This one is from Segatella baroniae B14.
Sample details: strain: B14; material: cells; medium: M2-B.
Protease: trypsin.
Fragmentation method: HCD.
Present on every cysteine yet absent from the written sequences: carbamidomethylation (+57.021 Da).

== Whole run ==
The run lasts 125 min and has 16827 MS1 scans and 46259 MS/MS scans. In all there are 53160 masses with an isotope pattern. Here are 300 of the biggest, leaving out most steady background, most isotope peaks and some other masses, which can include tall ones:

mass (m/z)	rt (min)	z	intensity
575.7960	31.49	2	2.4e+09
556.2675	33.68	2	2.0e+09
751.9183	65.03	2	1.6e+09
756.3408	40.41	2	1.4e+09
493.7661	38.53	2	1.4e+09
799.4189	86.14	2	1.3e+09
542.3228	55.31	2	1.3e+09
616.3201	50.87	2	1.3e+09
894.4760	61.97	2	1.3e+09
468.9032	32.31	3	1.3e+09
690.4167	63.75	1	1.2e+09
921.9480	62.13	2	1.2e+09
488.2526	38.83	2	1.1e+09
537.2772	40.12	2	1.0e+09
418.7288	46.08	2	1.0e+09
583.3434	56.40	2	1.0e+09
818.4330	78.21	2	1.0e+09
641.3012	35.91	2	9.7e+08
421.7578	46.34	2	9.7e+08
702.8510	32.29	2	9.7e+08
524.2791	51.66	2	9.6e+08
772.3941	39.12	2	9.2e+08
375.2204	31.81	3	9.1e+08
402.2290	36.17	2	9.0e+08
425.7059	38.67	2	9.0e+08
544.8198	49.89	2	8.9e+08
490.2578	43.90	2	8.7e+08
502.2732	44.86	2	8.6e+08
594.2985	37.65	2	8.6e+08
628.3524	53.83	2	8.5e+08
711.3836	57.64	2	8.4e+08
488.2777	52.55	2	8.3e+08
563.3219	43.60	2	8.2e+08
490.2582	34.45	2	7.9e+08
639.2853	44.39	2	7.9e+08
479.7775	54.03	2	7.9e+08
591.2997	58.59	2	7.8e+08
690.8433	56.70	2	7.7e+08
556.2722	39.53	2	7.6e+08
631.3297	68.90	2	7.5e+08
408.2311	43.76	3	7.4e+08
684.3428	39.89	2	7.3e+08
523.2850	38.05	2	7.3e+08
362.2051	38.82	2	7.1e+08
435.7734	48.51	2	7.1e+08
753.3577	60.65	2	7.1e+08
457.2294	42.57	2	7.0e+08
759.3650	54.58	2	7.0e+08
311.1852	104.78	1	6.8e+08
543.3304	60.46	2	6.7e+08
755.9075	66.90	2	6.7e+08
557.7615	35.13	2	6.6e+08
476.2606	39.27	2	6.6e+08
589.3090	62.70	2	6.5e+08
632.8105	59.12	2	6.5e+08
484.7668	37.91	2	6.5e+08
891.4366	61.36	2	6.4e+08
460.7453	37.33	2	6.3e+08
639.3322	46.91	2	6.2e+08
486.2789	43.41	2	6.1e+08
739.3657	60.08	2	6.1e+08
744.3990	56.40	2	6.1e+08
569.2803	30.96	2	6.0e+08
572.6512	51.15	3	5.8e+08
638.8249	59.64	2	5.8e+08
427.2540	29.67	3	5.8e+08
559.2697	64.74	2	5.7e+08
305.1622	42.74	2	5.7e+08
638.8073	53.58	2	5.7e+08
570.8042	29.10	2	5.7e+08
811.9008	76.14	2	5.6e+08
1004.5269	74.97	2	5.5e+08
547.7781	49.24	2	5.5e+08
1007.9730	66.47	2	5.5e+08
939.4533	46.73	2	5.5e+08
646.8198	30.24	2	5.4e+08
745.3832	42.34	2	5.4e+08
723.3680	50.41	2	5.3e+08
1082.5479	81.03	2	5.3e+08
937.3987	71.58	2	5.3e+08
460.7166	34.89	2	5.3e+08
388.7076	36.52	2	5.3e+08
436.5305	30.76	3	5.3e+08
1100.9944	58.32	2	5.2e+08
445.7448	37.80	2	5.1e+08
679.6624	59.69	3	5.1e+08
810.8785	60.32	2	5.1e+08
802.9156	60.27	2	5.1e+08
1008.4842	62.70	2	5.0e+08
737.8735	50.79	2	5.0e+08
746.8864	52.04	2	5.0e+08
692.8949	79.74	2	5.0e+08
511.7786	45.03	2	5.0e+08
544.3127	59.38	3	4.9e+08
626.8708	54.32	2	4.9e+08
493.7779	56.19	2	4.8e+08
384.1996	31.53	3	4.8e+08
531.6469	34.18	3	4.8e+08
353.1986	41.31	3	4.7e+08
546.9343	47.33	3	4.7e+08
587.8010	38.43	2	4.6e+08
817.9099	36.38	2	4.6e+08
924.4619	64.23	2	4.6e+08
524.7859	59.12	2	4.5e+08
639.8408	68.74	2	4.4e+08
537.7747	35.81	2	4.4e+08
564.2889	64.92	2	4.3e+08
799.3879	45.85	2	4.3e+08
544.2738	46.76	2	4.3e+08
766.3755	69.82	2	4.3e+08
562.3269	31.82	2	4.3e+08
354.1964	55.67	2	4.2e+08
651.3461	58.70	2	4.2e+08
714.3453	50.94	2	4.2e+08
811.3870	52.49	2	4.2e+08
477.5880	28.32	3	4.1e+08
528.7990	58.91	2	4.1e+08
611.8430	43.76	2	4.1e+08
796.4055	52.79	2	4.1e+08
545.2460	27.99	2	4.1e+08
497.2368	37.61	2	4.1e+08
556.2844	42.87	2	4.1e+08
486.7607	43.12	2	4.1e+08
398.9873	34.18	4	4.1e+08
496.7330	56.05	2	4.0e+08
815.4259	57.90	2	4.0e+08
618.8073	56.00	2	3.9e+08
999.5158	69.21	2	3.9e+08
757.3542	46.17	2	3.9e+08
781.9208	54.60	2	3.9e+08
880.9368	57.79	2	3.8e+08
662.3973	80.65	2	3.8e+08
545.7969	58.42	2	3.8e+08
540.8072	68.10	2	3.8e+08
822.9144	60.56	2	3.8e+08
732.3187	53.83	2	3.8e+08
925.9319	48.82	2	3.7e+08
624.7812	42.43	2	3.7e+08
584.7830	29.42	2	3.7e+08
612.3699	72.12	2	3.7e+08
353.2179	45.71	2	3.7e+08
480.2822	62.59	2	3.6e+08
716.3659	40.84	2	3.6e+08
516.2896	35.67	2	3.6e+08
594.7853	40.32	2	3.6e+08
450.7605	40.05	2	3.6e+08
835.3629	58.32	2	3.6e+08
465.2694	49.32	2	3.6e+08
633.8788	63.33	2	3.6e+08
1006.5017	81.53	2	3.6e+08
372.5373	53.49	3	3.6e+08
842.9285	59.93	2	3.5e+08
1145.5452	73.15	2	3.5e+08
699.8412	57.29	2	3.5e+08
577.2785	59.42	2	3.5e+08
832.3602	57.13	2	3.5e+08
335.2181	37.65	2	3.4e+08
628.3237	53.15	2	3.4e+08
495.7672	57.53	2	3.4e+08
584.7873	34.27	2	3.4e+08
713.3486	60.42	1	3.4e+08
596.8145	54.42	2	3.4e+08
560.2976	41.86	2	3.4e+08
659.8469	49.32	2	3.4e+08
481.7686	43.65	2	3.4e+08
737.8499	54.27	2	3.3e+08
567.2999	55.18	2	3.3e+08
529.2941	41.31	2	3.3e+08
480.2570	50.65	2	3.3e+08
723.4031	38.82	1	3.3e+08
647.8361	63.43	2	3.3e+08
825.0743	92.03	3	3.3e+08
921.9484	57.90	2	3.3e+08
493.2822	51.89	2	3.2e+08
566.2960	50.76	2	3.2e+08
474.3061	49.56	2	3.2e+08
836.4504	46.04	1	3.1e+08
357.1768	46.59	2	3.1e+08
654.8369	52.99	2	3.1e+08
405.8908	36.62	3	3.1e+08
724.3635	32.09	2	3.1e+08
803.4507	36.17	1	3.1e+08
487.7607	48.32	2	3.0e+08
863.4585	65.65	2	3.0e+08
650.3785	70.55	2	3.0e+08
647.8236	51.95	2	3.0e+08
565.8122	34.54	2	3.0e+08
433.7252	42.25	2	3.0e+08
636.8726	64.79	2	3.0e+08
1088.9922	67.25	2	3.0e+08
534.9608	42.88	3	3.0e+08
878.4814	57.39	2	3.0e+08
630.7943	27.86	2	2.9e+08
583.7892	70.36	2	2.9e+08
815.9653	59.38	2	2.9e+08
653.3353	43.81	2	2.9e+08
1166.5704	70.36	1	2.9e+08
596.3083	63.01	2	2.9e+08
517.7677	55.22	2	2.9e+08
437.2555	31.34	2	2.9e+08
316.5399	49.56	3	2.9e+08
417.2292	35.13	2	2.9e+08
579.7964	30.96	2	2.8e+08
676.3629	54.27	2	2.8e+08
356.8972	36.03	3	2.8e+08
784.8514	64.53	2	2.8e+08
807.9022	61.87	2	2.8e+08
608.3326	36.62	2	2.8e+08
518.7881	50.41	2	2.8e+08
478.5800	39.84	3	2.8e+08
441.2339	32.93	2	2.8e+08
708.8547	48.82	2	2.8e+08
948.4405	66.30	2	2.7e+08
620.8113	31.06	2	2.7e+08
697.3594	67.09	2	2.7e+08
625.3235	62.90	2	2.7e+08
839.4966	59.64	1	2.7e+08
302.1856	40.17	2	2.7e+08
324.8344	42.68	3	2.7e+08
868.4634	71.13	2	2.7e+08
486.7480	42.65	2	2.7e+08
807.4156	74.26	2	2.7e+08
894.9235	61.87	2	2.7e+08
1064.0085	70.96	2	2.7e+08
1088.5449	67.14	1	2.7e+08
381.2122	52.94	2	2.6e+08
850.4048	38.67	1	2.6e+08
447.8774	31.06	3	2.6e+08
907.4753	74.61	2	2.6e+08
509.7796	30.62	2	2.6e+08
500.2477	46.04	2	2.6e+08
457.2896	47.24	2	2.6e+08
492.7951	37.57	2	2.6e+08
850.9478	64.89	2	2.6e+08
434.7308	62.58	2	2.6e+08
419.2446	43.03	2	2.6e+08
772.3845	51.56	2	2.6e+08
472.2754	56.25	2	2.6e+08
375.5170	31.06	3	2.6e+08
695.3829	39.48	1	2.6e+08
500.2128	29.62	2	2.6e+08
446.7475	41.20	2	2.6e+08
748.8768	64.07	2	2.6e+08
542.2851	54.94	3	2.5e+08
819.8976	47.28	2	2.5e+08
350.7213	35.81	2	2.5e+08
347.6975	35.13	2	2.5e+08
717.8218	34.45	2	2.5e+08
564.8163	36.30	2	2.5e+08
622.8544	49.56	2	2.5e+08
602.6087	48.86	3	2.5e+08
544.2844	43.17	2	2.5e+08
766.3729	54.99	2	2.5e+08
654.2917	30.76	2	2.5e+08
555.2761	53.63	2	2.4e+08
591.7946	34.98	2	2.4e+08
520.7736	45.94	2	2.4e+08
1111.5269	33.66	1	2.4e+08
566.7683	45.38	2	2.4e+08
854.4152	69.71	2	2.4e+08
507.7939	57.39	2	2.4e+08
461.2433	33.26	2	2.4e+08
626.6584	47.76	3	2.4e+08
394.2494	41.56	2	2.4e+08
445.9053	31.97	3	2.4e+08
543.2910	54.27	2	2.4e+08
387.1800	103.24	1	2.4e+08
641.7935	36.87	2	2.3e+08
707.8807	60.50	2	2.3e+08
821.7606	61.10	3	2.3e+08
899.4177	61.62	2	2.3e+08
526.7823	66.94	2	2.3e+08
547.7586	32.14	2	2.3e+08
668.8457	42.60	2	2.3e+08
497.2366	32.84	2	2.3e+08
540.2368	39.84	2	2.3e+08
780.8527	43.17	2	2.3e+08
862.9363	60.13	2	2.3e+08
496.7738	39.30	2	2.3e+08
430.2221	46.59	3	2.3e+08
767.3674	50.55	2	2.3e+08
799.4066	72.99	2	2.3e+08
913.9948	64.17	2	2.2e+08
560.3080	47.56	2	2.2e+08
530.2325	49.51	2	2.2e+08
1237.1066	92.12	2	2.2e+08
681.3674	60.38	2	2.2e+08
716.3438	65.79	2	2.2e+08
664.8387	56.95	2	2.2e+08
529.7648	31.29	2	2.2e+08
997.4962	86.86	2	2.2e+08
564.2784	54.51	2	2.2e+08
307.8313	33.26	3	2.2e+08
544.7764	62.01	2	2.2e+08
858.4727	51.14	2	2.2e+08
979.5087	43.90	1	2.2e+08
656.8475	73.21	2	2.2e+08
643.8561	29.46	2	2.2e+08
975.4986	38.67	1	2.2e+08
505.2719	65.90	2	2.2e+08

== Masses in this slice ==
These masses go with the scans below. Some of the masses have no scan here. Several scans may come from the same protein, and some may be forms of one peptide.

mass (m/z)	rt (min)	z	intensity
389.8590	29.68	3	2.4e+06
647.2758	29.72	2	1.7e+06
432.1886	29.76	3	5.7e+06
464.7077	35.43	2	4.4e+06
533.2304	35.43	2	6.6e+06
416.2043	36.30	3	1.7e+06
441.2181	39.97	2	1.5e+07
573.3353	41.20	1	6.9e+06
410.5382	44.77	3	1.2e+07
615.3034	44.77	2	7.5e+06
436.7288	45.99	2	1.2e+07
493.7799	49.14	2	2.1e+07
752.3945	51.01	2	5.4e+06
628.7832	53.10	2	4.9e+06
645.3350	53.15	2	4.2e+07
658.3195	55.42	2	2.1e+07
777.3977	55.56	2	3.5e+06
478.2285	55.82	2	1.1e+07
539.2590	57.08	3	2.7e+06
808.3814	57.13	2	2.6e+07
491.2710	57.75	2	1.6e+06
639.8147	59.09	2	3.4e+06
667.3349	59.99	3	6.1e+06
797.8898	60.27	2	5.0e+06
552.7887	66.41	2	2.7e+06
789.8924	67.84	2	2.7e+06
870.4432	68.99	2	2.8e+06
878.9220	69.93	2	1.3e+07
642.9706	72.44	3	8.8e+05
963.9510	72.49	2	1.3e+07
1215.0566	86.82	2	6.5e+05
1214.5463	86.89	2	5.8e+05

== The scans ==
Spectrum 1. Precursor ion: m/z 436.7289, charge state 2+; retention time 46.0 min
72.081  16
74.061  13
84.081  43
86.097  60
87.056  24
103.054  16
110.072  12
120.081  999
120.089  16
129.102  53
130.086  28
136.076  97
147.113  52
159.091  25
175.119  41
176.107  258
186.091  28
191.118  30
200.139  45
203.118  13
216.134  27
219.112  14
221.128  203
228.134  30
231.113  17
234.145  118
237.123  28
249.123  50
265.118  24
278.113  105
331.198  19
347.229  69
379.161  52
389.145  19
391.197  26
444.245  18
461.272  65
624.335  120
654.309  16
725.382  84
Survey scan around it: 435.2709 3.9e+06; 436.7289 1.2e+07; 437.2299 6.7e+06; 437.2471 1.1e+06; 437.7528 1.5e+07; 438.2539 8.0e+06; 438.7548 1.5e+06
Matches:
1. FTYNLSK, probability 99%
Assigned peaks: 120.081 Imm-F; 221.128 a2; 624.335 y5; 234.145 y2; 278.113 internal-YN; 136.076 Imm-Y; 725.382 y6; 347.229 y3; 461.272 y4; 86.097 Imm-L/I; 129.102 y1-H2O; 379.161 internal-TYN; 147.113 y1; 249.123 b2; 200.139 internal-NL-CO; 84.081 Imm-K-NH3; 228.134 internal-NL; 237.123 internal-TY-CO; 130.086 y1-NH3; 216.134 y2-H2O; 391.197 internal-YNL; 87.056 Imm-N; 265.118 internal-TY; 444.245 y4-NH3; 231.113 b2-H2O; 74.061 Imm-T

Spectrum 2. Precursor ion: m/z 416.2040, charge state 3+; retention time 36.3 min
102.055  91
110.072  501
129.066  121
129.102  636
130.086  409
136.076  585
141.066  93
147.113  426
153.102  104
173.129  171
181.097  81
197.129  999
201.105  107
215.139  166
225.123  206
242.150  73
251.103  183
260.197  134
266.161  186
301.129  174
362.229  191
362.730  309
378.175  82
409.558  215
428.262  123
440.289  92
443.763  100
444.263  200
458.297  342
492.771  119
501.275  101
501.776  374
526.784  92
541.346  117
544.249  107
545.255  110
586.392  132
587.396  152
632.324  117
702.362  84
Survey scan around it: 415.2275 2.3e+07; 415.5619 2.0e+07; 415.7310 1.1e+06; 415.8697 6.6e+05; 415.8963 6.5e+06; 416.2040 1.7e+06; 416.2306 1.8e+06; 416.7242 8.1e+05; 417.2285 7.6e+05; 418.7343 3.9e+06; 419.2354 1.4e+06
Matches:
1. IPM[Oxidation]TGDSHMLK with an M+1 precursor, probability 30%
2. IPMTGDSHM[Oxidation]LK with an M+1 precursor, probability 15%
The doubt is over which residue is modified.
Assigned peaks (top candidate): 129.102 y1-H2O; 110.072 Imm-H; 147.113 y1; 130.086 y1-NH3; 260.197 y2; 378.175 y10^3+

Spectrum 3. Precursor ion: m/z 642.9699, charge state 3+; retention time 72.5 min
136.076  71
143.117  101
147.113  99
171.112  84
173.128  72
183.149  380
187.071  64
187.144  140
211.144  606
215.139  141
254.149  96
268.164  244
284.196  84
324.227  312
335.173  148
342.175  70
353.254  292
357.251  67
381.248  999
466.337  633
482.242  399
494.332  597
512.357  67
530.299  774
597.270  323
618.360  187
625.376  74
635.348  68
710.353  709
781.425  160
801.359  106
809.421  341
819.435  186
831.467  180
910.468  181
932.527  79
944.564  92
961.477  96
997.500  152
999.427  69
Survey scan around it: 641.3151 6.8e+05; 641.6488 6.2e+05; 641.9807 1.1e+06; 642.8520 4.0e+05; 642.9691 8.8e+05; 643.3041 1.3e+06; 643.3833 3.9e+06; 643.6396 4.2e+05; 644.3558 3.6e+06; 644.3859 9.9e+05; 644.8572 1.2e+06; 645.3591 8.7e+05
Matches:
1. ITGIDDGEESTVLDFGMK, probability 99%
Assigned peaks: 710.353 y6; 482.242 y4; 809.421 y7; 597.270 y5; 910.468 y8; 997.500 y9; 335.173 y3; 215.139 b2; 187.144 a2; 801.359 b8; 147.113 y1; 254.149 b3-H2O; 999.427 b10-H2O

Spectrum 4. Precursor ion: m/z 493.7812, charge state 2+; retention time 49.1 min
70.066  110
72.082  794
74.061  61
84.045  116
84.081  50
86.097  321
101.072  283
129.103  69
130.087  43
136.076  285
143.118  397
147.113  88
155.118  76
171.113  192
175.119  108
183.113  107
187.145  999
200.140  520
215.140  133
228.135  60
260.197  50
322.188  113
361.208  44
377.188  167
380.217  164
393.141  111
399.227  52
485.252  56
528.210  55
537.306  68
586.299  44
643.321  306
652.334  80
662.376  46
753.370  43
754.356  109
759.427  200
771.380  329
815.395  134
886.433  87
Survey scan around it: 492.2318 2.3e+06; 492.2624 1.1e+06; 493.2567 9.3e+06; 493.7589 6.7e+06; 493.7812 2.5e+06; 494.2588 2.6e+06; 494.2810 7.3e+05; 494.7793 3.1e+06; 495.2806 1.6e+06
Matches:
1. NLPTSIVDK, probability 98%
Assigned peaks: 72.082 Imm-V; 200.140 a2; 86.097 Imm-L/I; 759.427 y7; 380.217 y7^2+; 70.066 Imm-P; 147.113 y1; 129.103 y1-H2O; 74.061 Imm-T; 228.135 b2; 399.227 internal-LPTS; 84.081 Imm-K-NH3; 662.376 y6; 361.208 y3; 130.087 y1-NH3
Likely interfering peptide: TLQGTYFR (2+, m/z 493.26): 175.119 y1; 215.140 b2; 322.188 y2; 485.252 y3; 586.299 y4; 643.321 y5; 771.380 y6

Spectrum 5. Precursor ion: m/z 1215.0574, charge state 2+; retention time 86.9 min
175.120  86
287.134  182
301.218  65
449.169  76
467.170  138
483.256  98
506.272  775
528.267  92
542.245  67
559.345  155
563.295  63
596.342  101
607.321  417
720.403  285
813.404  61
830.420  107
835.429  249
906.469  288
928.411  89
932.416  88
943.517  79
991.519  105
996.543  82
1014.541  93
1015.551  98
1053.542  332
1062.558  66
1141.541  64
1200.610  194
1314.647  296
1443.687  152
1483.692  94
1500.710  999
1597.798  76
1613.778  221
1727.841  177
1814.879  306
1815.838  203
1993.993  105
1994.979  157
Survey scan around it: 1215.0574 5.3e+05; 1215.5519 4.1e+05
Matches:
1. STYDFSNLGENFFADITPAYR with an M+1 precursor, probability 99%
Assigned peaks: 1500.710 y13; 506.272 y4; 607.321 y5; 1053.542 y9; 1814.879 y16; 1314.647 y11; 906.469 y8; 720.403 y6; 835.429 y7; 1613.778 y14; 1200.610 y10; 1727.841 y15; 1443.687 y12; 467.170 b4; 1483.692 y13-NH3; 928.411 b8; 175.120 y1; 449.169 b4-H2O

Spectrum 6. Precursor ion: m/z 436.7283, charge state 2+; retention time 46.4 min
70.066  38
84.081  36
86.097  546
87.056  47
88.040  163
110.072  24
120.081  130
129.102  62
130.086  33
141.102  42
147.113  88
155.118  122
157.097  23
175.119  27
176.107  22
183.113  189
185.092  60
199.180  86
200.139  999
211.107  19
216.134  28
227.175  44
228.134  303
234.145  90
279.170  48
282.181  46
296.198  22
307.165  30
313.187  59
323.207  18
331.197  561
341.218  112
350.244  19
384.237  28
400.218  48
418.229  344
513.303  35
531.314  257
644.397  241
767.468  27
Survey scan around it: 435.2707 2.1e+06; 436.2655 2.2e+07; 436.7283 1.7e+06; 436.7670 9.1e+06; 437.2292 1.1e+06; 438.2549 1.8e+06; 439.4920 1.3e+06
Matches:
1. FTYNLSK, probability 90%
Assigned peaks: 86.097 Imm-L/I; 120.081 Imm-F; 234.145 y2; 147.113 y1; 129.102 y1-H2O; 87.056 Imm-N; 84.081 Imm-K-NH3; 130.086 y1-NH3; 216.134 y2-H2O
Likely interfering peptide: NLIISPSK (2+, m/z 436.26): 228.134 b2; 331.197 y3; 341.218 b3; 418.229 y4; 531.314 y5; 644.397 y6

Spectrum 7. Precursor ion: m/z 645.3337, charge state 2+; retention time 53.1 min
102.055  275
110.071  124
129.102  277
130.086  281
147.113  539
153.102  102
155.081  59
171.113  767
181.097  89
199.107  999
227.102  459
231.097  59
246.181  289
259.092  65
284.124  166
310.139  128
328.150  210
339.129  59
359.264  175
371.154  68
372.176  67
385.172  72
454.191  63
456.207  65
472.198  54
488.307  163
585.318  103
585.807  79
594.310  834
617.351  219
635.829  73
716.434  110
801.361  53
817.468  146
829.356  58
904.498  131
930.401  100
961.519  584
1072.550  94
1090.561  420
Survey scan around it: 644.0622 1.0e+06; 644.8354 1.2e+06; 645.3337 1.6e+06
Matches:
1. TPEGSTVEELVK with an M+1 precursor, probability 99%
Assigned peaks: 199.107 b2; 594.310 y11^2+; 171.113 a2; 961.519 y9; 147.113 y1; 227.102 internal-PE; 1090.561 y10; 246.181 y2; 130.086 y1-NH3; 129.102 y1-H2O; 102.055 Imm-E; 617.351 y5; 328.150 b3; 359.264 y3; 284.124 internal-PEG; 488.307 y4; 817.468 y7; 904.498 y8; 310.139 b3-H2O; 930.401 b9; 1072.550 y10-H2O; 181.097 b2-H2O; 635.829 precursor-H2O^2+; 385.172 b4; 371.154 internal-PEGS; 372.176 internal-EEL; 259.092 internal-EE; 454.191 b5-H2O; 231.097 internal-EE-CO; 472.198 b5; 801.361 b8

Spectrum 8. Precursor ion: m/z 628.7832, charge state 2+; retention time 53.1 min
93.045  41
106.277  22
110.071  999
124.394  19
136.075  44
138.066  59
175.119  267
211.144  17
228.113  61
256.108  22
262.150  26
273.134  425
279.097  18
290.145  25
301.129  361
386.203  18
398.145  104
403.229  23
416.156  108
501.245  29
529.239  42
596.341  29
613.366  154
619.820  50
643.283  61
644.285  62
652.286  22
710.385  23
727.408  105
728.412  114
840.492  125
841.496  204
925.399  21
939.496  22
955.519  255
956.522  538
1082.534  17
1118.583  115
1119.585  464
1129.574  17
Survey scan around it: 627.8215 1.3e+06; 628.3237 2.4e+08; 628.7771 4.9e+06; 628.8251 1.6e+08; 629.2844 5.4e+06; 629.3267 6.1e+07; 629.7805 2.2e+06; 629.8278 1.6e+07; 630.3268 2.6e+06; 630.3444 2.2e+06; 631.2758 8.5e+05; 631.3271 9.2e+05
Matches:
1. PSFSWSTSDSR, probability 35%
Assigned peaks: 175.119 y1; 262.150 y2; 652.286 y6; 925.399 y8

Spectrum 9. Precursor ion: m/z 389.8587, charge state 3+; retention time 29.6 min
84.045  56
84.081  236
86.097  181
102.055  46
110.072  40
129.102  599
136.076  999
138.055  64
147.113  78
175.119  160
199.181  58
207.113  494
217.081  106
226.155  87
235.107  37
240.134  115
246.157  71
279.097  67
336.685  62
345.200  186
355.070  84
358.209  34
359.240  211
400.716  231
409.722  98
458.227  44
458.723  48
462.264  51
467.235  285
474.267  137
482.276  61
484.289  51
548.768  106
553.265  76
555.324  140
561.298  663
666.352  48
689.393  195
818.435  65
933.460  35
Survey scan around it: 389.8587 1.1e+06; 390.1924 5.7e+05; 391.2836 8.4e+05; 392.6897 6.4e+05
Matches:
1. AYDEKSDLAR, probability 99%
Assigned peaks: 136.076 Imm-Y; 561.298 y5; 207.113 a2; 467.235 y8^2+; 84.081 Imm-K-NH3; 400.716 y7-H2O^2+; 359.240 y3; 689.393 y6; 345.200 y6^2+; 86.097 Imm-L/I; 175.119 y1; 474.267 y4; 548.768 y9^2+; 409.722 y7^2+; 246.157 y2; 279.097 internal-YD; 818.435 y7; 336.685 y6-NH3^2+; 84.045 Imm-E-H2O; 458.723 y8-NH3^2+; 102.055 Imm-E; 458.227 y8-H2O^2+; 235.107 b2; 933.460 y8

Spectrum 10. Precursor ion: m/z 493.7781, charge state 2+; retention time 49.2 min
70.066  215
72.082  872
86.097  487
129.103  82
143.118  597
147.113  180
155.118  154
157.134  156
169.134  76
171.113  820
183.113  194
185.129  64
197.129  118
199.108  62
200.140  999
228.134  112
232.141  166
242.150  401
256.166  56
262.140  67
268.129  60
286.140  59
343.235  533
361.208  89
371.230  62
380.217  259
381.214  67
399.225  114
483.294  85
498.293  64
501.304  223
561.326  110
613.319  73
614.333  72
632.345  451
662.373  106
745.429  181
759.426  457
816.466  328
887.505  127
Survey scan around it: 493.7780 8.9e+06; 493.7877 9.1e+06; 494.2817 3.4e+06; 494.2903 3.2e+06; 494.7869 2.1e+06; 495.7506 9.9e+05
The same precursor as scan 4 and at about the same time. Shared peaks include that scan's b2, y1, y3, y6, y7 and y7^2+.
Matches:
1. NLPTSIVDK, probability 99%
Assigned peaks: 200.140 a2; 72.082 Imm-V; 86.097 Imm-L/I; 759.426 y7; 380.217 y7^2+; 70.066 Imm-P; 147.113 y1; 399.225 internal-LPTS; 228.134 b2; 561.326 y5; 662.373 y6; 361.208 y3; 129.103 y1-H2O; 613.319 internal-PTSIVD; 262.140 y2; 498.293 internal-PTSIV; 199.108 internal-PT; 268.129 internal-PTS-H2O; 286.140 internal-PTS
Likely interfering peptide: VAALMGTPVK (2+, m/z 493.79): 171.113 b2; 242.150 b3; 343.235 y3; 501.304 y5; 632.345 y6; 745.429 y7; 816.466 y8; 887.505 y9

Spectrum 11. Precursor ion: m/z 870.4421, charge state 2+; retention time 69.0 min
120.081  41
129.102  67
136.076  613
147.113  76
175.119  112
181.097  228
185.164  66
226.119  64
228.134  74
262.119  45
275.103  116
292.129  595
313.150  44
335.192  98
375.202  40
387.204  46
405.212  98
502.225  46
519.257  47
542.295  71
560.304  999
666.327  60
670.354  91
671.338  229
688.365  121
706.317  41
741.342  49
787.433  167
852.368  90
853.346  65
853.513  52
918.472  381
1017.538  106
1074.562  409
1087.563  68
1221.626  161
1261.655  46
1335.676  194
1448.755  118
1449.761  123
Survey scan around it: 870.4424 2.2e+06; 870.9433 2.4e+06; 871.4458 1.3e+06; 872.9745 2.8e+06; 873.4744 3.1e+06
Matches:
1. YQLNFGVMVQPQSTK, probability 99%
Assigned peaks: 560.304 y5; 136.076 Imm-Y; 292.129 b2; 1074.562 y10; 918.472 y8; 671.338 y6-NH3; 1335.676 y12; 787.433 y7; 1221.626 y11; 1449.761 y13 M+1; 688.365 y6; 1448.755 y13; 275.103 b2-NH3; 1017.538 y9; 405.212 b3; 335.192 y3; 670.354 y6-H2O; 147.113 y1; 228.134 internal-LN; 542.295 y5-H2O; 129.102 y1-H2O; 226.119 internal-QP; 666.327 b5; 519.257 b4; 387.204 b3-H2O; 502.225 b4-NH3; 262.119 internal-NF; 313.150 internal-PQS; 120.081 Imm-F; 706.317 b6-NH3; 375.202 internal-LNF

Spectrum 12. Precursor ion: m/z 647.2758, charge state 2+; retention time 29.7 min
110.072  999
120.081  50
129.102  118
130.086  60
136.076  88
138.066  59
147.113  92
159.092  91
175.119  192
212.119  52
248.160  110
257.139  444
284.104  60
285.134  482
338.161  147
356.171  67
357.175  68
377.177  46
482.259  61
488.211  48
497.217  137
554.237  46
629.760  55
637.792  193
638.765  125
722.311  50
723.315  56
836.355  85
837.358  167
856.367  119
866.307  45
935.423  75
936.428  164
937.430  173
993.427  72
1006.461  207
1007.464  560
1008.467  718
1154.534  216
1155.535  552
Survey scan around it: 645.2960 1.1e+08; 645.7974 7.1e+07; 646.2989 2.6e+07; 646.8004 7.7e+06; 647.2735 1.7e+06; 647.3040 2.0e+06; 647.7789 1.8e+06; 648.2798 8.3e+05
Matches:
1. WNHSDGDAYTK, probability 99%
Assigned peaks: 110.072 Imm-H; 497.217 y9^2+; 638.765 precursor-NH3^2+; 856.367 y8; 129.102 y1-H2O; 248.160 y2; 147.113 y1; 159.092 Imm-W; 136.076 Imm-Y; 993.427 y9; 482.259 y4; 130.086 y1-NH3; 284.104 b2-NH3; 488.211 y9-H2O^2+; 554.237 y10^2+; 866.307 b8-NH3

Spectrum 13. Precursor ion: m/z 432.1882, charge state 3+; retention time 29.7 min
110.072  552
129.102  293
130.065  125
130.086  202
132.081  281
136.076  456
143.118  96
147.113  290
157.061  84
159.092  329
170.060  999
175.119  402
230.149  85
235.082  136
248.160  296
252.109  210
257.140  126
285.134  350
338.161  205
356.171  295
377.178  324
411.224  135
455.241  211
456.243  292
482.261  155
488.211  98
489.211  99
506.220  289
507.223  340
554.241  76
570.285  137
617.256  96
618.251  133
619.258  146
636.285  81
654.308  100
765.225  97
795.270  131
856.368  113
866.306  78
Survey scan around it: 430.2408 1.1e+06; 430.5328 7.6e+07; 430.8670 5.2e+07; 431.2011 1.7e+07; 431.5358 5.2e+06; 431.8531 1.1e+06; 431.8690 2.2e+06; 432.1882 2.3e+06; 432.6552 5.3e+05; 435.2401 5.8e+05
Matches:
1. WNHSDGDAYTK with an M+1 precursor, probability 99%
Assigned peaks: 110.072 Imm-H; 136.076 Imm-Y; 159.092 Imm-W; 248.160 y2; 129.102 y1-H2O; 147.113 y1; 130.086 y1-NH3; 482.261 y4; 411.224 y3; 795.270 b7-NH3; 856.368 y8; 654.308 y6; 488.211 y9-H2O^2+; 230.149 y2-H2O; 866.306 b8-NH3; 554.241 y10^2+

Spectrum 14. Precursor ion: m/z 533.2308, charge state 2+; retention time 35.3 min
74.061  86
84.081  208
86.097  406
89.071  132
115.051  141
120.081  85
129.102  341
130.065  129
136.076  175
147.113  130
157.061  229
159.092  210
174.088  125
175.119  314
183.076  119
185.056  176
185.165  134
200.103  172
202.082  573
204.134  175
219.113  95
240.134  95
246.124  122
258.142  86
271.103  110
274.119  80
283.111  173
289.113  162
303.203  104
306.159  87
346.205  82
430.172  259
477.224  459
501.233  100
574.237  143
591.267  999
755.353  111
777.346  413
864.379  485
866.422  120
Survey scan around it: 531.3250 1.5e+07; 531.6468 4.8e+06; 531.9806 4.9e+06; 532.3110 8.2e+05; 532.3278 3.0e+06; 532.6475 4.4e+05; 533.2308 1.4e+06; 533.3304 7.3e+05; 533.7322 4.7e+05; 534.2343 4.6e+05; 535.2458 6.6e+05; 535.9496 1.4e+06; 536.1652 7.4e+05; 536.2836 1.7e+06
Matches:
1. SNSWNGNMR, probability 99%
Assigned peaks: 591.267 y5; 202.082 b2; 864.379 y7; 477.224 y4; 777.346 y6; 175.119 y1; 159.092 Imm-W; 185.056 b2-NH3; 289.113 b3; 574.237 y5-NH3; 174.088 a2; 246.124 internal-SW-CO; 271.103 b3-H2O; 306.159 y2; 274.119 internal-SW

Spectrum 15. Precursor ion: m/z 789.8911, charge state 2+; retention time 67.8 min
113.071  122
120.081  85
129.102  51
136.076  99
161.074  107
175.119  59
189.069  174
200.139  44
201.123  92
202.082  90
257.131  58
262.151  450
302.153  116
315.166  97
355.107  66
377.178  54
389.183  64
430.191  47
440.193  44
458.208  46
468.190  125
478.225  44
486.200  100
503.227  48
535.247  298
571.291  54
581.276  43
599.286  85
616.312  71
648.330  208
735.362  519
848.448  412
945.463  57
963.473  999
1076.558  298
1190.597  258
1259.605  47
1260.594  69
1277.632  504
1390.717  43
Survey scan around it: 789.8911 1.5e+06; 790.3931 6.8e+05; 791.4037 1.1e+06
Matches:
1. GMISNIDLSLGTDSR, probability 99%
Assigned peaks: 963.473 y9; 735.362 y7; 1277.632 y12; 262.151 y2; 848.448 y8; 535.247 y5; 1076.558 y10; 1190.597 y11; 648.330 y6; 189.069 b2; 302.153 b3; 161.074 a2; 486.200 b5-NH3; 315.166 internal-ISN; 201.123 internal-IS; 202.082 internal-SN; 599.286 b6-NH3; 616.312 b6; 1260.594 y12-NH3; 389.183 b4; 175.119 y1; 945.463 y9-H2O; 377.178 y3; 503.227 b5; 430.191 internal-SNID; 478.225 y4; 1390.717 y13

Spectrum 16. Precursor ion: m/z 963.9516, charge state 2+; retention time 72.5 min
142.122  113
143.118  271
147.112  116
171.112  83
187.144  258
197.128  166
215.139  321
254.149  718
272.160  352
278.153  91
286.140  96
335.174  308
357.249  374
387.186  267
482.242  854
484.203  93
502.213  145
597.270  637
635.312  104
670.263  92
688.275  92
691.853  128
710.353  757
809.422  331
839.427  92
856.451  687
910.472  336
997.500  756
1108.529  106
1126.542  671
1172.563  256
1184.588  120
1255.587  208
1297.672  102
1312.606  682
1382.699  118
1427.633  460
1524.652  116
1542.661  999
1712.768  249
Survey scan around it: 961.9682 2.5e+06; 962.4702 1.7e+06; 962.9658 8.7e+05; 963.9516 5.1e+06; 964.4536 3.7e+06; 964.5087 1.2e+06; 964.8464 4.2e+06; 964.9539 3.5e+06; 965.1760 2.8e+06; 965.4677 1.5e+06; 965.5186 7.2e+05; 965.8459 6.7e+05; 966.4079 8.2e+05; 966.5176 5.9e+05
Same neutral mass as scan 3, in a different charge state and at about the same time. Shared peaks include scan 3's y1, y3, y4, y5, y6, y7, y8 and y9.
Matches:
1. ITGIDDGEESTVLDFGMK, probability 99%
Assigned peaks: 1542.661 y14; 482.242 y4; 710.353 y6; 997.500 y9; 254.149 b3-H2O; 1312.606 y12; 1126.542 y10; 597.270 y5; 1427.633 y13; 272.160 b3; 910.472 y8; 809.422 y7; 215.139 b2; 335.174 y3; 143.118 internal-GI-CO; 387.186 internal-TGID; 187.144 a2; 1712.768 y16; 1255.587 y11; 197.128 b2-H2O; 147.112 y1; 1524.652 y14-H2O; 1108.529 y10-H2O; 286.140 internal-GID; 278.153 y2; 171.112 internal-GI
Likely interfering peptide: IRGGSSLNASNDPLIVIDNVPIDNNGVK (3+, m/z 964.51): 856.451 y8; 1172.563 b12; 1184.588 y11; 1297.672 y12; 1382.699 b14

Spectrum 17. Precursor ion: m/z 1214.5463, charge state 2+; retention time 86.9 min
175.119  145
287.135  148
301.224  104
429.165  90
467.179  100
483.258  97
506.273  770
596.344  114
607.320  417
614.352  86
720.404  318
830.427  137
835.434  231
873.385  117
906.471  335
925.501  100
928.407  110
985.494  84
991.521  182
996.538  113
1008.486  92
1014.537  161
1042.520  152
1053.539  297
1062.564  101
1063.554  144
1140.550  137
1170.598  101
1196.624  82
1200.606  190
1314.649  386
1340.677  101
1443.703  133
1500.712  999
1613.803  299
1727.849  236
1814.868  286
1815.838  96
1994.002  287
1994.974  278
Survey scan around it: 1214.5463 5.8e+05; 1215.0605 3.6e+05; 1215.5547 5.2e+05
Matches:
1. STYDFSNLGENFFADITPAYR, probability 90%
Assigned peaks: 1500.712 y13; 506.273 y4; 607.320 y5; 1314.649 y11; 906.471 y8; 720.404 y6; 1613.803 y14; 1053.539 y9; 1814.868 y16; 1727.849 y15; 835.434 y7; 1200.606 y10; 175.119 y1; 1443.703 y12; 928.407 b8; 467.179 b4

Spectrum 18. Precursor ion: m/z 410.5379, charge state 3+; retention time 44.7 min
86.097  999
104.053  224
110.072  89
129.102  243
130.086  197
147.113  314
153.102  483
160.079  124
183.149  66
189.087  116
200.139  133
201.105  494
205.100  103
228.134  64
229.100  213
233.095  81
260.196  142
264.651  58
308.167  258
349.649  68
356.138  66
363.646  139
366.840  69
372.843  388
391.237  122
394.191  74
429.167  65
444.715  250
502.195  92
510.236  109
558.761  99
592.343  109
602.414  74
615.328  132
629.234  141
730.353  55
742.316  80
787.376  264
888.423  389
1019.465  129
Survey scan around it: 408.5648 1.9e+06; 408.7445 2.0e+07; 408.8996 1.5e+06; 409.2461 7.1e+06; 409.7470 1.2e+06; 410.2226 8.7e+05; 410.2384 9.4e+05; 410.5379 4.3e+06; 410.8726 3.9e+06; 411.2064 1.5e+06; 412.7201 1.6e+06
Matches:
1. IPMTGDSHMLK, probability 99%
Assigned peaks: 86.097 Imm-L/I; 201.105 internal-PM-CO; 888.423 y8; 372.843 y10^3+; 147.113 y1; 787.376 y7; 308.167 y5^2+; 444.715 y8^2+; 129.102 y1-H2O; 104.053 Imm-M; 229.100 internal-PM; 130.086 y1-NH3; 260.196 y2; 615.328 y5; 1019.465 y9; 391.237 y3; 510.236 y9^2+; 205.100 internal-MT-CO; 558.761 y10^2+; 502.195 internal-PMTGD; 110.072 Imm-H; 233.095 internal-MT; 394.191 y7^2+; 356.138 internal-SHM; 183.149 a2; 264.651 y4^2+; 730.353 y6

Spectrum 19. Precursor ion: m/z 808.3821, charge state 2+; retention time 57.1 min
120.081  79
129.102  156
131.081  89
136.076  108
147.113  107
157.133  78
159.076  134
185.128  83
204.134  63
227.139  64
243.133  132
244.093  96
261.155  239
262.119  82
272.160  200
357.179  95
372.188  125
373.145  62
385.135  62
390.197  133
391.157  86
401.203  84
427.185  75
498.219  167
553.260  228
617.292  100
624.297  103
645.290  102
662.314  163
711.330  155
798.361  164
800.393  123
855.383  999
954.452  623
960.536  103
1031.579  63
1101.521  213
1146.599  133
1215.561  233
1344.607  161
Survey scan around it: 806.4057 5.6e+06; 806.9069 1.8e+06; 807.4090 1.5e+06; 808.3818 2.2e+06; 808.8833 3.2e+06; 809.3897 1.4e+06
Matches:
1. SAIENFVGSSAYENK, probability 99%
Assigned peaks: 855.383 y8; 954.452 y9; 261.155 y2; 1215.561 y11; 553.260 y4; 1101.521 y10; 272.160 b3; 498.219 b5-NH3; 798.361 y7; 662.314 b6; 1344.607 y12; 129.102 y1-H2O; 711.330 y6; 159.076 b2; 390.197 y3; 243.133 internal-IE; 372.188 y3-H2O; 800.393 b8-H2O; 136.076 Imm-Y; 147.113 y1; 624.297 y5; 645.290 b6-NH3; 244.093 internal-EN; 357.179 internal-IEN; 131.081 a2; 401.203 b4; 185.128 internal-AI; 262.119 internal-NF; 120.081 Imm-F; 157.133 internal-AI-CO

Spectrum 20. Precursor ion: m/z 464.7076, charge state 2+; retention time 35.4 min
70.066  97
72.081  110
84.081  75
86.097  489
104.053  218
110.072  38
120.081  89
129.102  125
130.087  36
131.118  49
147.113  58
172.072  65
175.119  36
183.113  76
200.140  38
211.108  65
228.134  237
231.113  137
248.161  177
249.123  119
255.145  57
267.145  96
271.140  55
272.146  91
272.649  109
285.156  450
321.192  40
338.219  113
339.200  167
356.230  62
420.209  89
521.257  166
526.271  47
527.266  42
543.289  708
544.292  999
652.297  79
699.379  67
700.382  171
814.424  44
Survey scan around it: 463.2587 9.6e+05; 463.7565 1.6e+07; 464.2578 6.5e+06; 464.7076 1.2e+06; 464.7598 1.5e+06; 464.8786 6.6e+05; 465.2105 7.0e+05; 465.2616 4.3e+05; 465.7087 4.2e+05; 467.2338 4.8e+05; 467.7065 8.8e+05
Matches:
1. EFMTGDTK, probability 99%
Assigned peaks: 104.053 Imm-M; 248.161 y2; 521.257 y5; 129.102 y1-H2O; 249.123 a2; 420.209 y4; 120.081 Imm-F; 652.297 y6; 84.081 Imm-K-NH3; 147.113 y1; 130.087 y1-NH3

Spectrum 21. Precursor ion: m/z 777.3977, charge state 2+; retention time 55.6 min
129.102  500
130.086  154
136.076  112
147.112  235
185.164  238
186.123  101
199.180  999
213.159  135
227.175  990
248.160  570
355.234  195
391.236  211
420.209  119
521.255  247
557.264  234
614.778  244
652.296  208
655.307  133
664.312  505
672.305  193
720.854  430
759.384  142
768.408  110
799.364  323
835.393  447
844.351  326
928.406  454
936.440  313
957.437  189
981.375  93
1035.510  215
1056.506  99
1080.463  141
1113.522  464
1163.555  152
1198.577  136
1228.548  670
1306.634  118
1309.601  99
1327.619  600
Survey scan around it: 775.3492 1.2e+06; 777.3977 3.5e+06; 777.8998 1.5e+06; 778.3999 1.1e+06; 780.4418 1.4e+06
Relative to scan 20, the neutral mass is about 625.38 Da heavier. The peaks in common include scan 20's y1, y2, y4, y5 and y6.
Matches:
1. ILVDGKEFMTGDTK, probability 99%
Assigned peaks: 199.180 a2; 227.175 b2; 1228.548 y11; 1327.619 y12; 248.160 y2; 664.312 y12^2+; 129.102 y1-H2O; 1113.522 y10; 928.406 y8; 720.854 y13^2+; 799.364 y7; 521.255 y5; 614.778 y11^2+; 185.164 internal-LV-CO; 147.112 y1; 557.264 y10^2+; 652.296 y6; 130.086 y1-NH3; 213.159 internal-LV; 655.307 y12-H2O^2+; 420.209 y4; 1306.634 b12; 186.123 internal-GK; 1309.601 y12-H2O; 1056.506 y9
Likely interfering peptide: LLQYVTPDQYQGK (2+, m/z 776.90): 355.234 b3; 835.393 y7; 936.440 y8; 1035.510 y9; 1198.577 y10

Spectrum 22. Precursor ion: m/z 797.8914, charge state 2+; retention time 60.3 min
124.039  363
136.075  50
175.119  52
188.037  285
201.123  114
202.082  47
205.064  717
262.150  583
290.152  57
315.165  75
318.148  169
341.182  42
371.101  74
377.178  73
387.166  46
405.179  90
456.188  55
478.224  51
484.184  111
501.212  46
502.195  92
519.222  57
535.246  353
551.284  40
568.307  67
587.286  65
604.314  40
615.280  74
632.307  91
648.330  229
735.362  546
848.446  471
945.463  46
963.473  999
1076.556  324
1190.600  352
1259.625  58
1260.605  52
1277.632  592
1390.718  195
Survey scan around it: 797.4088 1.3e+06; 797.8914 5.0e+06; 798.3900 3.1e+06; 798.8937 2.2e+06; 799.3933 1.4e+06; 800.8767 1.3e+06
Against scan 15, this peptide measures about 16.00 Da heavier. The peaks in common include that scan's y6, y7, y8, y9, y10, y11, y12 and y13. Shifted by that mass: scan 15's b2 to 205.064, b3 to 318.148, b4 to 405.179, b5 to 519.222, b6 to 632.307.
Matches:
1. GM[Oxidation]ISNIDLSLGTDSR, probability 99%
Assigned peaks: 963.473 y9; 205.064 b2; 1277.632 y12; 262.150 y2; 735.362 y7; 848.446 y8; 535.246 y5; 1190.600 y11; 1076.556 y10; 648.330 y6; 1390.718 y13; 318.148 b3; 201.123 internal-IS; 502.195 b5-NH3; 632.307 b6; 405.179 b4; 315.165 internal-ISN; 615.280 b6-NH3; 377.178 y3; 568.307 b6-CH4SO; 587.286 y11-NH3^2+; 1259.625 y12-H2O; 519.222 b5; 290.152 a3; 1260.605 y12-NH3; 175.119 y1; 478.224 y4; 202.082 internal-SN; 387.166 b4-H2O; 501.212 b5-H2O; 945.463 y9-H2O; 341.182 b4-CH4SO; 604.314 a6

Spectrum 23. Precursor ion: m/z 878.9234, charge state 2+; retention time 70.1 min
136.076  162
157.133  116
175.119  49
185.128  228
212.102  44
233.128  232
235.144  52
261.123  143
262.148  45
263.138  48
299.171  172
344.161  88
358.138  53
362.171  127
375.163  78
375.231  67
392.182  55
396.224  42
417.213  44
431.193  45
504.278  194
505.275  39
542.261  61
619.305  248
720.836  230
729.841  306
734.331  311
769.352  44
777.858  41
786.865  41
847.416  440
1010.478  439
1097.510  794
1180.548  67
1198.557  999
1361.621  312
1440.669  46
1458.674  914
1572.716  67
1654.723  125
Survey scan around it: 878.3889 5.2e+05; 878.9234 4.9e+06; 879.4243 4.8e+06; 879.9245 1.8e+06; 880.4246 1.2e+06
Matches:
1. LANPYTSYLDDELSR, probability 99%
Assigned peaks: 1198.557 y10; 1458.674 y12; 1097.510 y9; 847.416 y7; 1010.478 y8; 1361.621 y11; 734.331 y6; 729.841 y12^2+; 619.305 y5; 233.128 internal-PY-CO; 720.836 y12-H2O^2+; 185.128 b2; 504.278 y4; 299.171 b3; 136.076 Imm-Y; 261.123 internal-PY; 362.171 internal-PYT; 157.133 a2; 344.161 internal-PYT-H2O; 1180.548 y10-H2O; 375.231 y3; 1572.716 y13; 542.261 b5-NH3; 392.182 internal-YLD; 175.119 y1; 1440.669 y12-H2O; 262.148 y2; 212.102 internal-NP; 396.224 b4; 777.858 y13-H2O^2+; 786.865 y13^2+

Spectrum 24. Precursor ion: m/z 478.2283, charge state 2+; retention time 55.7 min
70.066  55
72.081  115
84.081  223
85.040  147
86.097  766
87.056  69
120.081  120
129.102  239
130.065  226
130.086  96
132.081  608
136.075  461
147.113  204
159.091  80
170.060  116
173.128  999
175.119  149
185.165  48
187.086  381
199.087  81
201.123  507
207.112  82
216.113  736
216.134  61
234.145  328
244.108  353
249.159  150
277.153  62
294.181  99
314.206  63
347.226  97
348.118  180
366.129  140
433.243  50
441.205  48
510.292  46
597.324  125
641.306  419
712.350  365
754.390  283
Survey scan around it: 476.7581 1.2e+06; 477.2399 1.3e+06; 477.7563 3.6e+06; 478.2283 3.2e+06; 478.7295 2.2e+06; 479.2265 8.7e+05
Matches:
1. GWDSYLSK, probability 98%
Assigned peaks: 173.128 internal-LS-CO; 86.097 Imm-L/I; 216.113 a2; 201.123 internal-LS; 136.075 Imm-Y; 712.350 y6; 244.108 b2; 234.145 y2; 129.102 y1-H2O; 84.081 Imm-K-NH3; 147.113 y1; 348.118 internal-DSY-H2O; 249.159 internal-YL-CO; 366.129 internal-DSY; 597.324 y5; 347.226 y3; 130.086 y1-NH3; 159.091 Imm-W; 277.153 internal-YL; 216.134 y2-H2O; 441.205 y7-NH3^2+; 510.292 y4

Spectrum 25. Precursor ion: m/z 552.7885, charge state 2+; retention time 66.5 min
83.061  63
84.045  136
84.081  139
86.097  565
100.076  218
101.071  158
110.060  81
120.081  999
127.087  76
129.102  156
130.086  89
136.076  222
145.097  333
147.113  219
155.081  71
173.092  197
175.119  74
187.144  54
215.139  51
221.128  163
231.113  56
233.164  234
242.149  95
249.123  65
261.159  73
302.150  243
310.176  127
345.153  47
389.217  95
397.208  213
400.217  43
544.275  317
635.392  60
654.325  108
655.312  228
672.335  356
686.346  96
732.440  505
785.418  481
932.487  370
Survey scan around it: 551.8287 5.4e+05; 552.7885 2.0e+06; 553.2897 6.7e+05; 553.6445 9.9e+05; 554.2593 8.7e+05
Matches:
1. ATFLQFSYK, probability 99%
Assigned peaks: 120.081 Imm-F; 86.097 Imm-L/I; 785.418 y6; 932.487 y7; 672.335 y5; 145.097 a2; 544.275 y4; 302.150 b3-H2O; 233.164 internal-FL-CO; 655.312 y5-NH3; 136.076 Imm-Y; 147.113 y1; 397.208 y3; 173.092 b2; 221.128 internal-TF-CO; 101.071 Imm-Q; 129.102 y1-H2O; 84.081 Imm-K-NH3; 84.045 Imm-Q-NH3; 310.176 y2; 654.325 y5-H2O; 242.149 internal-LQ; 389.217 internal-FLQ; 130.086 y1-NH3; 261.159 internal-FL; 155.081 b2-H2O; 249.123 internal-TF; 231.113 internal-TF-H2O

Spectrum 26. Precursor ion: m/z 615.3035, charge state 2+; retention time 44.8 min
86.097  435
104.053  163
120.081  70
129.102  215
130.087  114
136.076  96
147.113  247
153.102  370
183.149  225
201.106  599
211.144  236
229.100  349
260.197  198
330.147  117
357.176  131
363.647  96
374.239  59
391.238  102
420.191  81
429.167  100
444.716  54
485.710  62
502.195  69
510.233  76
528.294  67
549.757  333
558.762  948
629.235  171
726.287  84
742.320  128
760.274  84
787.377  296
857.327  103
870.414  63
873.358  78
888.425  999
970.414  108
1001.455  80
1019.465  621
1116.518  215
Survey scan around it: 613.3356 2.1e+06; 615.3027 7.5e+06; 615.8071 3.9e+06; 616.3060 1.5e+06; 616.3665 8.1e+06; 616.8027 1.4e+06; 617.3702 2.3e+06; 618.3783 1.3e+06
Same neutral mass as scan 18, at another charge and at about the same time. Recurring here: scan 18's y2, y3, y7, y8, y8^2+, y9, y9^2+ and y10^2+.
Matches:
1. IPMTGDSHMLK, probability 99%
Assigned peaks: 888.425 y8; 558.762 y10^2+; 1019.465 y9; 201.106 internal-PM-CO; 86.097 Imm-L/I; 229.100 internal-PM; 549.757 y10-H2O^2+; 787.377 y7; 147.113 y1; 211.144 b2; 183.149 a2; 129.102 y1-H2O; 1116.518 y10; 260.197 y2; 104.053 Imm-M; 330.147 internal-PMT; 130.087 y1-NH3; 970.414 b9; 391.238 y3; 420.191 b8^2+; 1001.455 y9-H2O; 510.233 y9^2+; 502.195 internal-PMTGD; 528.294 y4; 870.414 y8-H2O; 485.710 b9^2+; 444.716 y8^2+

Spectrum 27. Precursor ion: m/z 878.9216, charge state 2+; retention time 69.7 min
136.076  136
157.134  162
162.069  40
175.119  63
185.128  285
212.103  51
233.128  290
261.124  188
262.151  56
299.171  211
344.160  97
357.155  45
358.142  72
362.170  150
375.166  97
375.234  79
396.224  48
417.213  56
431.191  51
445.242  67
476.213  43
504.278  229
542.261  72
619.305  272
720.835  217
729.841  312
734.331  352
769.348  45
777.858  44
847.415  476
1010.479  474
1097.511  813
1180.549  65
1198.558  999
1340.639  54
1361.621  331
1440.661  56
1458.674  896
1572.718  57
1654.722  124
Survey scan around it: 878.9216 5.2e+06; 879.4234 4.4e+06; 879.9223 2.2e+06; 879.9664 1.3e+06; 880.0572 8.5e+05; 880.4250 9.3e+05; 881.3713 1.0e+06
The same precursor as scan 23 and at about the same time. The peaks in common include that scan's y7, y8, y9, y10, y11, y12, y12^2+ and y13.
Matches:
1. LANPYTSYLDDELSR, probability 99%
Assigned peaks: 1198.558 y10; 1458.674 y12; 1097.511 y9; 847.415 y7; 1010.479 y8; 734.331 y6; 1361.621 y11; 729.841 y12^2+; 233.128 internal-PY-CO; 185.128 b2; 619.305 y5; 504.278 y4; 720.835 y12-H2O^2+; 299.171 b3; 261.124 internal-PY; 157.134 a2; 362.170 internal-PYT; 136.076 Imm-Y; 344.160 internal-PYT-H2O; 375.166 internal-NPY; 375.234 y3; 542.261 b5-NH3; 1180.549 y10-H2O; 175.119 y1; 1572.718 y13; 262.151 y2; 1440.661 y12-H2O; 212.103 internal-NP; 396.224 b4; 777.858 y13-H2O^2+; 476.213 internal-NPYT

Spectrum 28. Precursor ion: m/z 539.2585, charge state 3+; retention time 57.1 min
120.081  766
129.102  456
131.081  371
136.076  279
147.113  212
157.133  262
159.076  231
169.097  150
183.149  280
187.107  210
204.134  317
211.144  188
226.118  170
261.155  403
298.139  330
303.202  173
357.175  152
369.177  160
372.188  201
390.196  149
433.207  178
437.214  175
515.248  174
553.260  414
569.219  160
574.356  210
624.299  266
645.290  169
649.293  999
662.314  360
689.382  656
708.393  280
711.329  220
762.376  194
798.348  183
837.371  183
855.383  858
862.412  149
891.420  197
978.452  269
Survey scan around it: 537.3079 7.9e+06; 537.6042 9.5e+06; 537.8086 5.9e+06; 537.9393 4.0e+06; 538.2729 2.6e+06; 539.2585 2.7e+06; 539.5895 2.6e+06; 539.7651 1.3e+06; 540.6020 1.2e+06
Same neutral mass as scan 19, in a different charge state and at about the same time. The peaks in common include that scan's b6, y1, y2, y3, y4, y5, y6 and y8.
Matches:
1. SAIENFVGSSAYENK, probability 99%
Assigned peaks: 855.383 y8; 120.081 Imm-F; 129.102 y1-H2O; 553.260 y4; 261.155 y2; 131.081 y2^2+; 662.314 b6; 136.076 Imm-Y; 624.299 y5; 159.076 b2; 711.329 y6; 147.113 y1; 372.188 y3-H2O; 837.371 y8-H2O; 515.248 b5; 645.290 b6-NH3; 357.175 internal-IEN; 390.196 y3

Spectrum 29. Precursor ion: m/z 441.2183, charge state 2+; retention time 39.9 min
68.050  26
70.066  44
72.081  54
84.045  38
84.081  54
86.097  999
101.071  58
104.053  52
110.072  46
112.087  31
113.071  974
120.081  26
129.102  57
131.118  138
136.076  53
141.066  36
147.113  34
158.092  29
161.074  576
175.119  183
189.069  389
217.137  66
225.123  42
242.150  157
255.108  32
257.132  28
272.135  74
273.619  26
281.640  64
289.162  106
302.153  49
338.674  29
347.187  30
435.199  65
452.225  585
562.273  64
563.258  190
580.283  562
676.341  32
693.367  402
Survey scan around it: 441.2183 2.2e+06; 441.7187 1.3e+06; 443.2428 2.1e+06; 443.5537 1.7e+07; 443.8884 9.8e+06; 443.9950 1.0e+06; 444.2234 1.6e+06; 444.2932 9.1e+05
Matches:
1. GMLQYNR, probability 99%
Assigned peaks: 86.097 Imm-L/I; 452.225 y3; 161.074 a2; 580.283 y4; 693.367 y5; 189.069 b2; 563.258 y4-NH3; 175.119 y1; 242.150 internal-LQ; 289.162 y2; 272.135 y2-NH3; 435.199 y3-NH3; 562.273 y4-H2O; 101.071 Imm-Q; 136.076 Imm-Y; 104.053 Imm-M; 302.153 b3; 84.045 Imm-Q-NH3; 676.341 y5-NH3; 112.087 Imm-R-NH3; 347.187 y5^2+; 158.092 y1-NH3; 338.674 y5-NH3^2+

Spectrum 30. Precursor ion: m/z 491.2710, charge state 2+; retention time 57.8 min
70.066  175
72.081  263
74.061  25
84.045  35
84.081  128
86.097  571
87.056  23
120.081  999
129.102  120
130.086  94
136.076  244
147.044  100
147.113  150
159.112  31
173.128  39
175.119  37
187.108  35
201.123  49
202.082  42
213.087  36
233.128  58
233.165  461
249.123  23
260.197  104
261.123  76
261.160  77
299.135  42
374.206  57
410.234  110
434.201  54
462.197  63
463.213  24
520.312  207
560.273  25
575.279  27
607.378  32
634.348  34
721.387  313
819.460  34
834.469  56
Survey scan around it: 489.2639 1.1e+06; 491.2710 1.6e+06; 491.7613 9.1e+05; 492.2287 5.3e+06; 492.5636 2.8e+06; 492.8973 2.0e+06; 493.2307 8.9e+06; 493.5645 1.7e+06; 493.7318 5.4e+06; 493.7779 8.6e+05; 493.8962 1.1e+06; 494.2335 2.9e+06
Matches:
1. FLSNPYLK, probability 99%
Assigned peaks: 120.081 Imm-F; 86.097 Imm-L/I; 233.165 a2; 721.387 y6; 136.076 Imm-Y; 520.312 y4; 70.066 Imm-P; 147.113 y1; 84.081 Imm-K-NH3; 129.102 y1-H2O; 260.197 y2; 130.086 y1-NH3; 261.160 b2; 261.123 internal-PY; 462.197 internal-SNPY; 233.128 internal-PY-CO; 374.206 internal-PYL; 834.469 y7; 201.123 internal-LS; 299.135 internal-SNP; 202.082 internal-SN; 173.128 internal-LS-CO; 87.056 Imm-N

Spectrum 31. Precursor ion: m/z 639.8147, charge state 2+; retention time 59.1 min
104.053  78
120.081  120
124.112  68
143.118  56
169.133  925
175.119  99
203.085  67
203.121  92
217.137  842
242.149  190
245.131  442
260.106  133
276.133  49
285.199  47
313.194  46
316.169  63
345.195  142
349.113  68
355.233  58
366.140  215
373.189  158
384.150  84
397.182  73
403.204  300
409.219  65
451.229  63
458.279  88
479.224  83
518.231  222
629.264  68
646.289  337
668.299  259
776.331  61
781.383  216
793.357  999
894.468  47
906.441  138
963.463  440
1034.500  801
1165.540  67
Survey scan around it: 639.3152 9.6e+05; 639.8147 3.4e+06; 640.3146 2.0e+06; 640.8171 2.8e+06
Matches:
1. LMAGIFQDNNR, probability 99%
Assigned peaks: 793.357 y6; 217.137 a2; 1034.500 y9; 245.131 b2; 963.463 y8; 646.289 y5; 403.204 y3; 518.231 y4; 242.149 internal-AGI; 373.189 b4; 345.195 a4; 906.441 y7; 260.106 internal-MAG; 120.081 Imm-F; 175.119 y1; 104.053 Imm-M; 397.182 y6^2+; 629.264 y5-NH3; 1165.540 y10; 203.085 internal-MA; 316.169 b3; 776.331 y6-NH3; 276.133 internal-FQ

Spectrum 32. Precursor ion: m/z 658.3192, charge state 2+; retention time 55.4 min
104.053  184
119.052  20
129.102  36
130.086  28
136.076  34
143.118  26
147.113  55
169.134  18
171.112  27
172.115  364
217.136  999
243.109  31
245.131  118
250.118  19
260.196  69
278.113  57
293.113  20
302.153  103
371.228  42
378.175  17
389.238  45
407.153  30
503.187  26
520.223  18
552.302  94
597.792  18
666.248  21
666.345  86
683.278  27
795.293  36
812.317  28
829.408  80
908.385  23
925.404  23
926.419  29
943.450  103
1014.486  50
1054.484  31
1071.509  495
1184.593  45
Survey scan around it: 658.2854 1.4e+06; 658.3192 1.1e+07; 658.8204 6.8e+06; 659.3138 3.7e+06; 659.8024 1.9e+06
Matches:
1. MIGANYNYELK, probability 99%
Assigned peaks: 217.136 a2; 1071.509 y9; 104.053 Imm-M; 245.131 b2; 943.450 y7; 302.153 b3; 552.302 y4; 666.345 y5; 829.408 y6; 260.196 y2; 278.113 internal-NY; 147.113 y1; 1014.486 y8; 389.238 y3; 1184.593 y10; 371.228 y3-H2O; 129.102 y1-H2O; 136.076 Imm-Y; 243.109 internal-GAN; 1054.484 y9-NH3; 407.153 internal-NYE; 926.419 y7-NH3; 130.086 y1-NH3; 171.112 internal-IG; 143.118 internal-IG-CO; 293.113 internal-YE; 250.118 internal-NY-CO

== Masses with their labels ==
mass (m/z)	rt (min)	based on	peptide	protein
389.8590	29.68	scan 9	AYDEKSDLAR	Outer membrane protein beta-barrel domain-containing protein (D8DUQ2)
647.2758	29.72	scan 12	WNHSDGDAYTK	Outer membrane protein beta-barrel domain-containing protein (D8DUQ2)
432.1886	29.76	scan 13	WNHSDGDAYTK with an M+1 precursor	Outer membrane protein beta-barrel domain-containing protein (D8DUQ2)
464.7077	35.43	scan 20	EFMTGDTK	Outer membrane protein beta-barrel domain-containing protein (D8DUQ2)
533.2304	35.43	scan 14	SNSWNGNMR	Outer membrane protein beta-barrel domain-containing protein (D8DUQ2)
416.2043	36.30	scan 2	IPM[Oxidation]TGDSHMLK with an M+1 precursor (only a guess)	Outer membrane protein beta-barrel domain-containing protein (D8DUQ2), if the peptide is right
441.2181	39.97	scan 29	GMLQYNR	Outer membrane protein beta-barrel domain-containing protein (D8DUQ2)
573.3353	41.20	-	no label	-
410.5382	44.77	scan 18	IPMTGDSHMLK	Outer membrane protein beta-barrel domain-containing protein (D8DUQ2)
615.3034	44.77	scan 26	IPMTGDSHMLK	Outer membrane protein beta-barrel domain-containing protein (D8DUQ2)
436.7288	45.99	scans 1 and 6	FTYNLSK	Outer membrane protein beta-barrel domain-containing protein (D8DUQ2)
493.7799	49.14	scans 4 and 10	NLPTSIVDK	Outer membrane protein beta-barrel domain-containing protein (D8DUQ2)
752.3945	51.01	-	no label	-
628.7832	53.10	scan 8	PSFSWSTSDSR (only a guess)	Outer membrane protein beta-barrel domain-containing protein (D8DUQ2), if the peptide is right
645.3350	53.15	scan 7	TPEGSTVEELVK with an M+1 precursor	Outer membrane protein beta-barrel domain-containing protein (D8DUQ2)
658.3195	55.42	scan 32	MIGANYNYELK	Outer membrane protein beta-barrel domain-containing protein (D8DUQ2)
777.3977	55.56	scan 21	ILVDGKEFMTGDTK	Outer membrane protein beta-barrel domain-containing protein (D8DUQ2)
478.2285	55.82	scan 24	GWDSYLSK	Outer membrane protein beta-barrel domain-containing protein (D8DUQ2)
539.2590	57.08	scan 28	SAIENFVGSSAYENK	Outer membrane protein beta-barrel domain-containing protein (D8DUQ2)
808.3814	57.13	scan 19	SAIENFVGSSAYENK	Outer membrane protein beta-barrel domain-containing protein (D8DUQ2)
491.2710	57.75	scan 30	FLSNPYLK	Outer membrane protein beta-barrel domain-containing protein (D8DUQ2)
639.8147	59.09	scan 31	LMAGIFQDNNR	Outer membrane protein beta-barrel domain-containing protein (D8DUQ2)
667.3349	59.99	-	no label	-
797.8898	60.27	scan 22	GM[Oxidation]ISNIDLSLGTDSR	Outer membrane protein beta-barrel domain-containing protein (D8DUQ2)
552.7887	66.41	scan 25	ATFLQFSYK	Outer membrane protein beta-barrel domain-containing protein (D8DUQ2)
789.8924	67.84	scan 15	GMISNIDLSLGTDSR	Outer membrane protein beta-barrel domain-containing protein (D8DUQ2)
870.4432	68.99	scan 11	YQLNFGVMVQPQSTK	Outer membrane protein beta-barrel domain-containing protein (D8DUQ2)
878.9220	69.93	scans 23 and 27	LANPYTSYLDDELSR	Outer membrane protein beta-barrel domain-containing protein (D8DUQ2)
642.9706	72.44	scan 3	ITGIDDGEESTVLDFGMK	Outer membrane protein beta-barrel domain-containing protein (D8DUQ2)
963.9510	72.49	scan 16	ITGIDDGEESTVLDFGMK	Outer membrane protein beta-barrel domain-containing protein (D8DUQ2)
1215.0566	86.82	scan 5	STYDFSNLGENFFADITPAYR with an M+1 precursor	Outer membrane protein beta-barrel domain-containing protein (D8DUQ2)
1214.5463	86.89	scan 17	STYDFSNLGENFFADITPAYR	Outer membrane protein beta-barrel domain-containing protein (D8DUQ2)

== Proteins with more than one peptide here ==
- Scans 1, 3, 4, 5, 6, 7, 9, 10, 11, 12, 13, 14, 15, 16, 17, 18, 19, 20, 21, 22, 23, 24, 25, 26, 27, 28, 29, 30, 31 and 32: 21 peptides of Outer membrane protein beta-barrel domain-containing protein (PBR_1803, D8DUQ2, Segatella baroniae). These scans cover residues 4-14, 41-52, 75-88, 93-101, 104-131, 137-151, 156-166, 202-212, 223-248, 256-264, 297-304, 342-348, 421-436, 440-483 and 505-519 of its 891 residues. Scans 2 and 8 may belong here too.